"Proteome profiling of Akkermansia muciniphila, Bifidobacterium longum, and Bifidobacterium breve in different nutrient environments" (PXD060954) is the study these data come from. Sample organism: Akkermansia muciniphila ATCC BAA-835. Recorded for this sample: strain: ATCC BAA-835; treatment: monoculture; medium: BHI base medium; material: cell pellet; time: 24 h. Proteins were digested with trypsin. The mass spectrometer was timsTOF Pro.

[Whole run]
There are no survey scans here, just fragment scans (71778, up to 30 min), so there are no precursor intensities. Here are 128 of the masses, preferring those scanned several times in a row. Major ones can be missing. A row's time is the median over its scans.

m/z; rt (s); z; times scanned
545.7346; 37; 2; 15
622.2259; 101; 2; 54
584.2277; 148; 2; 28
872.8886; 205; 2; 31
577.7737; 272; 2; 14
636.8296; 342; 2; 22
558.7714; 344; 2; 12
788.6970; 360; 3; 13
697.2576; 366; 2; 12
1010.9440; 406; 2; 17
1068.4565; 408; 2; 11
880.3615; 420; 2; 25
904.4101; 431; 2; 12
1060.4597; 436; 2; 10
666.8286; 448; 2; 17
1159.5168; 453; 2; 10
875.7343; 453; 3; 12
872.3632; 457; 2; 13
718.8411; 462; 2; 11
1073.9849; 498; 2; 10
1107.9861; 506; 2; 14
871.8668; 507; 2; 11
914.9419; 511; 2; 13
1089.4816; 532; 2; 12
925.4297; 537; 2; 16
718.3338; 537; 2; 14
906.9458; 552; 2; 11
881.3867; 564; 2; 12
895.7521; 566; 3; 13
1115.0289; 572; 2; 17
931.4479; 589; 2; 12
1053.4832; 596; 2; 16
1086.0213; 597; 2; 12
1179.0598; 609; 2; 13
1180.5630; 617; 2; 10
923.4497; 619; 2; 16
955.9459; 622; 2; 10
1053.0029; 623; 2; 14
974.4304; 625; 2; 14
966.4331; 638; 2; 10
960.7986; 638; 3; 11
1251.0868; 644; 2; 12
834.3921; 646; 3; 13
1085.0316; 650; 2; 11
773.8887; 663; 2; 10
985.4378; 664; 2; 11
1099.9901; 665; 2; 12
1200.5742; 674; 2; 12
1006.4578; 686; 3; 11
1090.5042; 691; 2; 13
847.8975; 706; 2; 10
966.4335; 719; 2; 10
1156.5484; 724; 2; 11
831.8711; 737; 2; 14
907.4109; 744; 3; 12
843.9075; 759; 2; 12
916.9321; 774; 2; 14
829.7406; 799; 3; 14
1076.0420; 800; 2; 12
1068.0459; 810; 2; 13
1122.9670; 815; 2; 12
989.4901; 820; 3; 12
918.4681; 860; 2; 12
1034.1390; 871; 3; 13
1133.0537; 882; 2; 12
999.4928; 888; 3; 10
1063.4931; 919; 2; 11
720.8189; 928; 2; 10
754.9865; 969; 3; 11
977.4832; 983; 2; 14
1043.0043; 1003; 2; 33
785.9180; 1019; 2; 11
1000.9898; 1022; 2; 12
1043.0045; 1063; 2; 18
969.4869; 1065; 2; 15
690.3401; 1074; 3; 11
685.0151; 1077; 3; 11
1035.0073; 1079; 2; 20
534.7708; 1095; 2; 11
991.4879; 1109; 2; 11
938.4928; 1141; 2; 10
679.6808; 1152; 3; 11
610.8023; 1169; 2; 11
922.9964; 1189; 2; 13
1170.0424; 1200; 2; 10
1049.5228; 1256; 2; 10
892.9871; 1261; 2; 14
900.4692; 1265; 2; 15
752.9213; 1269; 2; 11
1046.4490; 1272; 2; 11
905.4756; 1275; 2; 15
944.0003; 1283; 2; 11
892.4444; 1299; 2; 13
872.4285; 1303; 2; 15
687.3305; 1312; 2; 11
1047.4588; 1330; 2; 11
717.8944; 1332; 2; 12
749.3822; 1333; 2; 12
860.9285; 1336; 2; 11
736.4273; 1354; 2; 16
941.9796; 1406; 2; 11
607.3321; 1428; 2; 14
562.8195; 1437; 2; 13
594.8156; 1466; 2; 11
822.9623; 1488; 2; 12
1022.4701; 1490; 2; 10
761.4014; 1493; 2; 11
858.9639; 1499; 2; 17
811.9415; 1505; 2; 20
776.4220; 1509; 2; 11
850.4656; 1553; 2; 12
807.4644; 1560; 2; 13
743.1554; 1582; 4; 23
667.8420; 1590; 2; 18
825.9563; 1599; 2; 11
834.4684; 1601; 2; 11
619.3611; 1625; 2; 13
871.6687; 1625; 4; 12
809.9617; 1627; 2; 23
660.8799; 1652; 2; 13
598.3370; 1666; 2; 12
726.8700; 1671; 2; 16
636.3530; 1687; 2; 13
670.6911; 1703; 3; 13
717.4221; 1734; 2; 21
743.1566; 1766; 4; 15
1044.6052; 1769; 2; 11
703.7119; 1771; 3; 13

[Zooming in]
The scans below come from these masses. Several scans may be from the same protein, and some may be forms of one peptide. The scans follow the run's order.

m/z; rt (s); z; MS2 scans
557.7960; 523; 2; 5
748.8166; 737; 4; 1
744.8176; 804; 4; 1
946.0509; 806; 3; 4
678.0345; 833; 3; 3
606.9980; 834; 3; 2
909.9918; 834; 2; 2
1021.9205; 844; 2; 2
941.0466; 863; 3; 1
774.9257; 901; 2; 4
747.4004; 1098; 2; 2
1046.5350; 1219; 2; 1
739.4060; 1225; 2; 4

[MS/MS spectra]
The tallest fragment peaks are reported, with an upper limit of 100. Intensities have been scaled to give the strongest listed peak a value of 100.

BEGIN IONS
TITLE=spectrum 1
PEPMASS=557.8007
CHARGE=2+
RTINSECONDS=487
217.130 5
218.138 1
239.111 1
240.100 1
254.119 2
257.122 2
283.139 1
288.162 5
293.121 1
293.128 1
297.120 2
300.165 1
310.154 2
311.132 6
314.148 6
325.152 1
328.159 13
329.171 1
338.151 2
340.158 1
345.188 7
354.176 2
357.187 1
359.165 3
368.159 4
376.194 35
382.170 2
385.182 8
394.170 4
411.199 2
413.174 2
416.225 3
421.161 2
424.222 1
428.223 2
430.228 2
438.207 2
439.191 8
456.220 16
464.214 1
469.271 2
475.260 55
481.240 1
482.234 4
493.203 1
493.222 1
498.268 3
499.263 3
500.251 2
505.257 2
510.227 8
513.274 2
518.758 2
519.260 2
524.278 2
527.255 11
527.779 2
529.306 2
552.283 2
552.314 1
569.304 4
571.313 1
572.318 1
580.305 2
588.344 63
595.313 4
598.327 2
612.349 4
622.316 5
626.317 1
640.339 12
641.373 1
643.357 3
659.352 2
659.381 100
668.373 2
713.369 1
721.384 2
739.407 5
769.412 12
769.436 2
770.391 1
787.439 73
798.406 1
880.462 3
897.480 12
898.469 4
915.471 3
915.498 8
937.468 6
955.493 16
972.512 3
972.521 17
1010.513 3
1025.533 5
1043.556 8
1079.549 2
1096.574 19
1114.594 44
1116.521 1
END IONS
Fragment assignments: y3 376.194, y4 475.260, y5 588.344, y6 659.381, y7 787.439, y8 915.498, y9 972.521, y10 1043.556, b4 328.159, b5 456.220, b6 527.255, b7 640.339, b8 739.407, y3-NH3 359.165, y5-NH3 571.313, y6-H2O 641.373, y7-H2O 769.436, y8-H2O 897.480, y8-NH3 898.469, y9-NH3 955.493, y10-H2O^2 513.274, b4-H2O 310.154, b4-NH3 311.132, b5-H2O 438.207, b5-NH3 439.191, b6-NH3 510.227, a4 300.165, a5 428.223, a6 499.263, precursor 1114.594, int. QQ 257.122, int. GQQ 314.148, int. AGQQ 385.182
Putative peptide: AAGQQAIVSNR - 0.99

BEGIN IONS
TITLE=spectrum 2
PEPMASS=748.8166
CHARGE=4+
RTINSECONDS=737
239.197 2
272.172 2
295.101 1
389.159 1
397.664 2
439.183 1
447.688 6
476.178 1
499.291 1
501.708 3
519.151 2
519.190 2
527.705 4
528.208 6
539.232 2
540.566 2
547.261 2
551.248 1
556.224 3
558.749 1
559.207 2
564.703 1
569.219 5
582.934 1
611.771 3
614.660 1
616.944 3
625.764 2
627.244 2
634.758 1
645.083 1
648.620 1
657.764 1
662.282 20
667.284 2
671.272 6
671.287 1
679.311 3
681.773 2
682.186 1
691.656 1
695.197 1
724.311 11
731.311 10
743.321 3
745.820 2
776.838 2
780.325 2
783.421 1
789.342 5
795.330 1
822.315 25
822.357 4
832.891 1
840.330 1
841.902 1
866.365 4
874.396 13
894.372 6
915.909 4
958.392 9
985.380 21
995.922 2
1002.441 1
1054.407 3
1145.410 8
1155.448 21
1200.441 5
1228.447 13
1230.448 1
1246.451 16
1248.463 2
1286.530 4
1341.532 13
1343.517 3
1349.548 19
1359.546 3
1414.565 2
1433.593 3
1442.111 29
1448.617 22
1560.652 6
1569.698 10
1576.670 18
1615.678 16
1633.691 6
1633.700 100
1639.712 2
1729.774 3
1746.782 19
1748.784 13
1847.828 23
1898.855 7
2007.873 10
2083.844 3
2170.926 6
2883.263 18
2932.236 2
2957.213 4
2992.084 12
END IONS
Fragment assignments: y5 551.248, y9^2 539.232, y12 1349.548, y13 1448.617, y14 1576.670, y15 1633.700, y16 1746.782, y16^3 582.934, y17 1847.828, y18 2007.873, y19 2170.926, y19^3 724.311, b4 547.261, b5 662.282, b6 822.315, b7 985.380, b8 1145.410, b9 1246.451, b10 1359.546, b13^2 822.357, b16^2 958.392, y7-H2O^2 397.664, y14-NH3^2 780.325, y15-CH4SO 1569.698, y15-H2O 1615.678, y16-NH3 1729.774, y17-NH3^2 915.909, y18-NH3^2 995.922, b8-NH3^2 564.703, b9-H2O 1228.447, b10-H2O 1341.532, b10-H2O^2 671.272, b24-H2O^2 1414.565, int. NEDC(+57.02) 519.151
Putative peptide: RFNEDC(+57.02)YC(+57.02)TIGQVGNTQHM(+15.99)NEMSGK - 0.95; RFNEDC(+57.02)YC(+57.02)TIGQVGNTQHMNEM(+15.99)SGK - 0.05
These differ only in where the modification sits.

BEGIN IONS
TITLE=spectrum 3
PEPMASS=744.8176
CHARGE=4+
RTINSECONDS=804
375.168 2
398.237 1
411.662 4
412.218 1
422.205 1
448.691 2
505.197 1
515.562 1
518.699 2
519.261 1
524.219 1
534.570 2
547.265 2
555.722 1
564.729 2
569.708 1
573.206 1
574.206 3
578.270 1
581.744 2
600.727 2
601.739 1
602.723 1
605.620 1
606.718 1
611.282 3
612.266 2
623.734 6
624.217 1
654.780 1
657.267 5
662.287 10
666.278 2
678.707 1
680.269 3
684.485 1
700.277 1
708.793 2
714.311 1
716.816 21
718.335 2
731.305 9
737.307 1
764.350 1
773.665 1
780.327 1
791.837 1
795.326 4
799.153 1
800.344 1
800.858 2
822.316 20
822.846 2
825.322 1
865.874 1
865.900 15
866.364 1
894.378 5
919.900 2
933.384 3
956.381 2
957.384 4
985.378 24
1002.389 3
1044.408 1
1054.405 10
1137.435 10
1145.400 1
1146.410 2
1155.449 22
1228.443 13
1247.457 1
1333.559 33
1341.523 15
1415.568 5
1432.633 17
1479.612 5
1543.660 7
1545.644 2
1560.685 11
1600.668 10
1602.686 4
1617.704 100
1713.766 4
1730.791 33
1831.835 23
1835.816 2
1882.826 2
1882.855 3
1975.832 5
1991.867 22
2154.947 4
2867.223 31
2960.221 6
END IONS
Compared with scan 2, the neutral mass is about 16.00 Da lighter. Recurring here: scan 2's b4, b5, b6, b7 and b8. Moved by the same mass: scan 2's y12 to 1333.559, y13 to 1432.633, y14 to 1560.685, y15 to 1617.704, y16 to 1730.791.
Fragment assignments: y4 422.205, y8 933.384, y10^2 581.744, y12 1333.559, y13 1432.633, y13^2 716.816, y14 1560.685, y15 1617.704, y16 1730.791, y16^2 865.900, y17 1831.835, y17^3 611.282, y18 1991.867, y19 2154.947, b4 547.265, b5 662.287, b6 822.316, b6^2 411.662, b7 985.378, b8 1145.400, b8^2 573.206, b9^2 623.734, b10^2 680.269, b11^2 708.793, b24^2 1415.568, y9-NH3 1044.408, y14-NH3 1543.660, y15-NH3 1600.668, y15-H2O^2 800.344, y16-NH3 1713.766, b9-H2O 1228.443, b10-H2O 1341.523, b11-NH3^2 700.277, a7 957.384, int. C(+57.02)TI 375.168, int. IGQV 398.237
Putative peptide: RFNEDC(+57.02)YC(+57.02)TIGQVGNTQHMNEMSGK - 0.99

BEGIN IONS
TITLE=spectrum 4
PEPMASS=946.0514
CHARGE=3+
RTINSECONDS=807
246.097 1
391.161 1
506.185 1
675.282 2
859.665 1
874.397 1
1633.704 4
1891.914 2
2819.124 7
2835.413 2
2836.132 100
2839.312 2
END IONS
Fragment assignments: y12^2 675.282, y15 1633.704, b3 391.161, b4 506.185, precursor 2836.132
Putative peptide: FNEDC(+57.02)YC(+57.02)TIGQVGNTQHMNEM(+15.99)SGK - 0.30; FNEDC(+57.02)YC(+57.02)TIGQVGNTQHM(+15.99)NEMSGK - 0.30
These differ only in where the modification sits.

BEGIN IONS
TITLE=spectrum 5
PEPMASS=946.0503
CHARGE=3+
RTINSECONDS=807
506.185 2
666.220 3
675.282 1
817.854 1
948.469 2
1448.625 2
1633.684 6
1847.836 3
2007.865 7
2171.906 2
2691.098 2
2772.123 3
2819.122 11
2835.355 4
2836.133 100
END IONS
Fragment assignments: y12^2 675.282, y13 1448.625, y17 1847.836, y18 2007.865, b4 506.185, b5 666.220, precursor 2836.133
Putative peptide: FNEDC(+57.02)YC(+57.02)TIGQVGNTQHM(+15.99)NEMSGK - 0.50; FNEDC(+57.02)YC(+57.02)TIGQVGNTQHMNEM(+15.99)SGK - 0.40
These differ only in where the modification sits.

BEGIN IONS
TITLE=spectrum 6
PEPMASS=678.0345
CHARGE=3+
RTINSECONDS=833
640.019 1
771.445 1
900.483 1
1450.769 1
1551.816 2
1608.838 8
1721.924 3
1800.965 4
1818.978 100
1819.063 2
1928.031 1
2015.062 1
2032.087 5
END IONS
Fragment assignments: y8 771.445, y9 900.483, y14 1450.769, y15 1551.816, y16 1608.838, y17 1721.924, y18 1818.978, y19^3 640.019, y18-H2O 1800.965, precursor 2032.087
Putative peptide: NVPLGTSVHNIEIRPGSGGK - 0.90

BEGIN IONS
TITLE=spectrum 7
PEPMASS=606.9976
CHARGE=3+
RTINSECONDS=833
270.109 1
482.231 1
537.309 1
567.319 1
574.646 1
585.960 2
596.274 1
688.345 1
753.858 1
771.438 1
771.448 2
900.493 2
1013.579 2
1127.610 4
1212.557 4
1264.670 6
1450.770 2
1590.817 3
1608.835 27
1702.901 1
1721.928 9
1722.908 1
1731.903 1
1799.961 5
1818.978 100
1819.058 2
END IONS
Against scan 6, the neutral mass is about 213.11 Da lighter. Recurring here: scan 6's y8, y9, y14, y16 and y17.
Fragment assignments: y8 771.448, y9 900.493, y10 1013.579, y11 1127.610, y12 1264.670, y14 1450.770, y16 1608.835, y17 1721.928, y17^3 574.646, y16-H2O 1590.817, b6-H2O 537.309, precursor 1818.978
Putative peptide: PLGTSVHNIEIRPGSGGK - 0.90

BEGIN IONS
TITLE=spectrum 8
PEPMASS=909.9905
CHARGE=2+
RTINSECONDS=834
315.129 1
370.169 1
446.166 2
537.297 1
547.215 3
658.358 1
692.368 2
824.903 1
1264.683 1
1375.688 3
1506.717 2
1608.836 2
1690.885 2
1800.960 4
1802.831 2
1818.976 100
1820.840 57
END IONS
Fragment assignments: y7 658.358, y12 1264.683, y16 1608.836, b7 692.368, b6-H2O 537.297, precursor 1818.976
Putative peptide: PLGTSVHNIEIRPGSGGK - 0.60

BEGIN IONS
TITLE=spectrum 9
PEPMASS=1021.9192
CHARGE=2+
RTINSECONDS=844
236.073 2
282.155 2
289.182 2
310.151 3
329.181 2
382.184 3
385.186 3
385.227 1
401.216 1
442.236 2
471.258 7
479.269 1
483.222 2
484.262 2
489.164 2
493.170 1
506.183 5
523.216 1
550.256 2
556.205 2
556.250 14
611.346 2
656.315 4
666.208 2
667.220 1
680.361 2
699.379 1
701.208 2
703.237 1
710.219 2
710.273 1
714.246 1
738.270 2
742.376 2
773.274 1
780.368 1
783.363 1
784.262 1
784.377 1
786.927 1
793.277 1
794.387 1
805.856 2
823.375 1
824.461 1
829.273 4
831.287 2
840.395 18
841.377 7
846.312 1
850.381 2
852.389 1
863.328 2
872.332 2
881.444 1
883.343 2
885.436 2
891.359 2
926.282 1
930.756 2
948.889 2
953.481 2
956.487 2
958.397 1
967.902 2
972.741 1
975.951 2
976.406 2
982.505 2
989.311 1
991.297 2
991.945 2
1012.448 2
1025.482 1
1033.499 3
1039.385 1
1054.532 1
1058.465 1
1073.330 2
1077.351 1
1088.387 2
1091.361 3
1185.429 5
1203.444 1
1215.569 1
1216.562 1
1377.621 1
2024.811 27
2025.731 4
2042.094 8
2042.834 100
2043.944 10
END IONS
Fragment assignments: y3 385.186, y5 556.250, y7 783.363, y8 840.395, y9 953.481, y10 1054.532, y12 1377.621, y15^2 891.359, b4 506.183, b5 666.208, b6 829.273, b7 989.311, b9 1203.444, y8-NH3 823.375, b4-NH3 489.164, b8-NH3 1073.330, b9-H2O 1185.429, precursor 2042.834
Putative peptide: FNEDC(+57.02)YC(+57.02)TIGQVGNTQH - 0.99

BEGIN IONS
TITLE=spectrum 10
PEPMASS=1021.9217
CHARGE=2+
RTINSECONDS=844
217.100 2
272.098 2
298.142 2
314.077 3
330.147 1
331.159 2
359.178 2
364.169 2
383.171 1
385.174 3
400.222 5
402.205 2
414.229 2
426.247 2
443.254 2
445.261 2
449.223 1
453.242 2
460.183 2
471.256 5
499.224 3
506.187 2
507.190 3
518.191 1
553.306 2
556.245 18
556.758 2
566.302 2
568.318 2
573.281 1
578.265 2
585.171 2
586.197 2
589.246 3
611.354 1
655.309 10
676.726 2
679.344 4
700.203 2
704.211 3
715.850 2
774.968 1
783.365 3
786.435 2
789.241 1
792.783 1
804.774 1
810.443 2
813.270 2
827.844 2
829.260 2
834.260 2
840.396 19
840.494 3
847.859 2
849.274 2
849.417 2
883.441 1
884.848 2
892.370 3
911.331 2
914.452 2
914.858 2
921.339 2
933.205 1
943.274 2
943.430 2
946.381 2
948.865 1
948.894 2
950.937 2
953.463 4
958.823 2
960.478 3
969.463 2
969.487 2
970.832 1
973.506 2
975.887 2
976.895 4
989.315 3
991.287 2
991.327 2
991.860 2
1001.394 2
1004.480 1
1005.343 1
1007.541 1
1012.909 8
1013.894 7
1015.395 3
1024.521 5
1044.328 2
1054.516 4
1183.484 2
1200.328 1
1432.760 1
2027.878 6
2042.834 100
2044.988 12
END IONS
Same precursor as scan 9 and at about the same time. The peaks in common include scan 9's b4, b7, y5, y7, y8, y9 and y10.
Fragment assignments: y4 499.224, y5 556.245, y6 655.309, y7 783.365, y8 840.396, y9 953.463, y10 1054.516, b4 506.187, b7 989.315, precursor-H2O^2 1012.909, precursor 2042.834
Putative peptide: FNEDC(+57.02)YC(+57.02)TIGQVGNTQH - 0.99

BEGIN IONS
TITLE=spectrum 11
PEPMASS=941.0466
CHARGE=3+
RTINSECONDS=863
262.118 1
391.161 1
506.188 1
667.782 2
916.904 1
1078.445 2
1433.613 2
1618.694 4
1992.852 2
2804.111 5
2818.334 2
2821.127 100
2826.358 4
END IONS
Fragment assignments: y12^2 667.782, y13 1433.613, y15 1618.694, y18 1992.852, b2 262.118, b3 391.161, b4 506.188, precursor 2821.127
Putative peptide: FNEDC(+57.02)YC(+57.02)TIGQVGNTQHMN(+0.98)EMSGK - 0.40; FNEDC(+57.02)YC(+57.02)TIGQVGN(+0.98)TQHMNEMSGK - 0.40
These differ only in where the modification sits.

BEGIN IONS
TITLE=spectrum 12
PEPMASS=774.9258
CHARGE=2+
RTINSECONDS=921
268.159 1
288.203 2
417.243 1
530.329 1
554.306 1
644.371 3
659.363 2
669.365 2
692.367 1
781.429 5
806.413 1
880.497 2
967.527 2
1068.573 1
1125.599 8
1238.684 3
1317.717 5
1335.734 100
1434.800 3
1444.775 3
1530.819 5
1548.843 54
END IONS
Relative to scan 6, the neutral mass is about 483.24 Da lighter. Shifted by that mass: that scan's y8 to 288.203 (y2 here), y9 to 417.243 (y3 here), y14 to 967.527 (y8 here), y15 to 1068.573 (y9 here), y16 to 1125.599 (y10 here).
Fragment assignments: y2 288.203, y3 417.243, y4 530.329, y5 644.371, y6 781.429, y7 880.497, y8 967.527, y9 1068.573, y10 1125.599, y11 1238.684, y12 1335.734, y13 1434.800, y12-H2O 1317.717, y12-H2O^2 659.363, precursor 1548.843
Putative peptide: NVPLGTSVHNIEIR - 0.99

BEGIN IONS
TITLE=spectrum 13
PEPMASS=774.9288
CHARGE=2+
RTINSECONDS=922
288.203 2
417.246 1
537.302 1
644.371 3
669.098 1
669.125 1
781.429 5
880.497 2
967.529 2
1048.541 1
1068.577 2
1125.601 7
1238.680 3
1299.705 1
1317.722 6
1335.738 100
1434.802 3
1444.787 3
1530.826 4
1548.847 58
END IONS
Same precursor as scan 12 and at about the same time. Recurring here: that scan's y6, y7, y8, y9, y10, y11, y12 and y13.
Fragment assignments: y2 288.203, y3 417.246, y5 644.371, y6 781.429, y7 880.497, y8 967.529, y9 1068.577, y10 1125.601, y11 1238.680, y12 1335.738, y13 1434.802, y12-H2O 1317.722, precursor 1548.847
Putative peptide: NVPLGTSVHNIEIR - 0.99

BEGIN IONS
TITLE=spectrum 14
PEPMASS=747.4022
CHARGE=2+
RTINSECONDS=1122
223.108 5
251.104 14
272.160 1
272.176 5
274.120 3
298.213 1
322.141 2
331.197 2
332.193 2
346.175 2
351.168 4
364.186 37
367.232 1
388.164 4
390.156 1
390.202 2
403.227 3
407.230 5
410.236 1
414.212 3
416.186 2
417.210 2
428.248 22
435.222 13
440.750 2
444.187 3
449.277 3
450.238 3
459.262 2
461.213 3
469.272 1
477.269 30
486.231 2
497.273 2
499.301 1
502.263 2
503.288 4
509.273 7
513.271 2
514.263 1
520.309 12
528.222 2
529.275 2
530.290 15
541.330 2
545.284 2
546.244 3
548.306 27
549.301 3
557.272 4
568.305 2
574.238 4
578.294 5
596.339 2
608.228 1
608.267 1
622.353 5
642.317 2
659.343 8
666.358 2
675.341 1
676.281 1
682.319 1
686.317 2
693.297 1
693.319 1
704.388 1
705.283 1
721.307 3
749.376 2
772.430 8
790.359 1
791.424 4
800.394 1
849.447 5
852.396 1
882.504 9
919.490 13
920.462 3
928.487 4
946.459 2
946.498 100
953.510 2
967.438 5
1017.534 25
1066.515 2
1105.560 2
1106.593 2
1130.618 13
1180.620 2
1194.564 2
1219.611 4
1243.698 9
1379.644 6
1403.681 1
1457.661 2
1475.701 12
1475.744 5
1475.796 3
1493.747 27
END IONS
Fragment assignments: y3 351.168, y4 450.238, y5 578.294, y8 849.447, y9 946.498, y10 1017.534, y10^2 509.273, y11 1130.618, y12 1243.698, y12^2 622.353, b2 251.104, b3 364.186, b4 477.269, b5 548.306, y9-CH4SO 882.504, y9-H2O 928.487, b3-H2O 346.175, b4-H2O 459.262, b5-H2O 530.290, a2 223.108, a4 449.277, a5 520.309, int. TGL 272.160, int. ILA 298.213, int. PTGLQ 497.273, int. PTGLQV 596.339
Putative peptide: SYILAPTGLQVGM(+15.99)K - 0.99
Further peaks fit a co-eluting peptide: LC(+57.02)NWFIQQANAK/2 at m/z 746.87, with b2 274.120, y3 332.193, b3 388.164, y4 403.227, b4 574.238, y6 659.343, b5 721.307, y7 772.430, y8 919.490, y10 1219.611, y11 1379.644

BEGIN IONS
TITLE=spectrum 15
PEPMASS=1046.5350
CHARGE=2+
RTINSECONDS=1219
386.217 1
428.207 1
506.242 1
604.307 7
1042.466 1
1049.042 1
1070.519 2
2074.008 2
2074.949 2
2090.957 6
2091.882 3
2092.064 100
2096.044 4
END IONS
Fragment assignments: y3 386.217, b5 604.307, precursor 2092.064
Putative peptide: NKFDVPATVLTIEYDPNR - 0.60

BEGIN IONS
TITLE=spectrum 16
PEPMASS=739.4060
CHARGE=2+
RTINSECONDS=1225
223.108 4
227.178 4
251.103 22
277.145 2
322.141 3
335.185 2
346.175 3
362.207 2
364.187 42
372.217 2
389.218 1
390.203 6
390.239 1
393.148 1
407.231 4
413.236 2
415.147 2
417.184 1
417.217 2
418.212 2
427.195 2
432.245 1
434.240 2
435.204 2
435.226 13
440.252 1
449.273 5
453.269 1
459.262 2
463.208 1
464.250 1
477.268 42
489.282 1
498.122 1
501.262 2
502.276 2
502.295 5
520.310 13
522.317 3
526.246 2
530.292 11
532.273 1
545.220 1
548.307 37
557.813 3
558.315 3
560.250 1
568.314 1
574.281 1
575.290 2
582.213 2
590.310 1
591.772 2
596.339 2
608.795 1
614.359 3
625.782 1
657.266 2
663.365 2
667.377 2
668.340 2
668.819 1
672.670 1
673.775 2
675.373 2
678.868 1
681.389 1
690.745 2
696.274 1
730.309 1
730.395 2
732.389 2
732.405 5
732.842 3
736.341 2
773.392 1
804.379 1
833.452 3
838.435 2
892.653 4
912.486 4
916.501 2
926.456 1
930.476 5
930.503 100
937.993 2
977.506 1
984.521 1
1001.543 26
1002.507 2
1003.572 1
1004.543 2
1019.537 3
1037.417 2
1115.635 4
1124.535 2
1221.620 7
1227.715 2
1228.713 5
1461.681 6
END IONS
Compared with scan 14, the neutral mass is about 15.99 Da lighter. Recurring here: scan 14's b2, b3, b4 and b5. Shifted by that mass: that scan's y4 to 434.240, y8 to 833.452, y9 to 930.503, y10 to 1001.543, y12 to 1227.715.
Fragment assignments: y4 434.240, y6 675.373, y7 732.405, y8 833.452, y9 930.503, y10 1001.543, y11^2 557.813, y12 1227.715, y12^2 614.359, b2 251.103, b3 364.187, b4 477.268, b5 548.307, b9 916.501, y4-NH3 417.217, y9-H2O 912.486, y10-NH3 984.521, b3-H2O 346.175, b4-H2O 459.262, b5-H2O 530.292, a2 223.108, a4 449.273, a5 520.310, precursor-H2O^2 730.395, int. YIL 390.239, int. PTGLQV 596.339, y11^2 iso1 558.315
Putative peptide: SYILAPTGLQVGMK - 0.99

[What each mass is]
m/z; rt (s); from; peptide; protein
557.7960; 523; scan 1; AAGQQAIVSNR; rplB
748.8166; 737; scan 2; RFNEDC(+57.02)YC(+57.02)TIGQVGNTQHM(+15.99)NEMSGK (site uncertain); rplB
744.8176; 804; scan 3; RFNEDC(+57.02)YC(+57.02)TIGQVGNTQHMNEMSGK; rplB
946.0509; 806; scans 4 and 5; FNEDC(+57.02)YC(+57.02)TIGQVGNTQHM(+15.99)NEMSGK (site uncertain); rplB
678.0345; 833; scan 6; NVPLGTSVHNIEIRPGSGGK; rplB
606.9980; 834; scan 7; PLGTSVHNIEIRPGSGGK; rplB
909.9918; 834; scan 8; PLGTSVHNIEIRPGSGGK (uncertain); rplB, if the peptide is right
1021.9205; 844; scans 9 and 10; FNEDC(+57.02)YC(+57.02)TIGQVGNTQH; rplB
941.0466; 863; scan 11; FNEDC(+57.02)YC(+57.02)TIGQVGNTQHMN(+0.98)EMSGK (only a guess); rplB, if the peptide is right
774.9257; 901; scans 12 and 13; NVPLGTSVHNIEIR; rplB
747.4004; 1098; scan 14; SYILAPTGLQVGM(+15.99)K; rplB
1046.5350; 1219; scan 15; NKFDVPATVLTIEYDPNR (uncertain); rplB, if the peptide is right
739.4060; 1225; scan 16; SYILAPTGLQVGMK; rplB

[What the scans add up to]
- Scans 1, 2, 3, 5, 6, 7, 9, 10, 12, 13, 14 and 16: 8 peptides of Large ribosomal subunit protein uL2 (rplB, B2UMT7). These scans cover residues 102-115, 134-153, 157-167 and 183-207 of its 278 residues. Scans 4, 8, 11 and 15 may belong here too.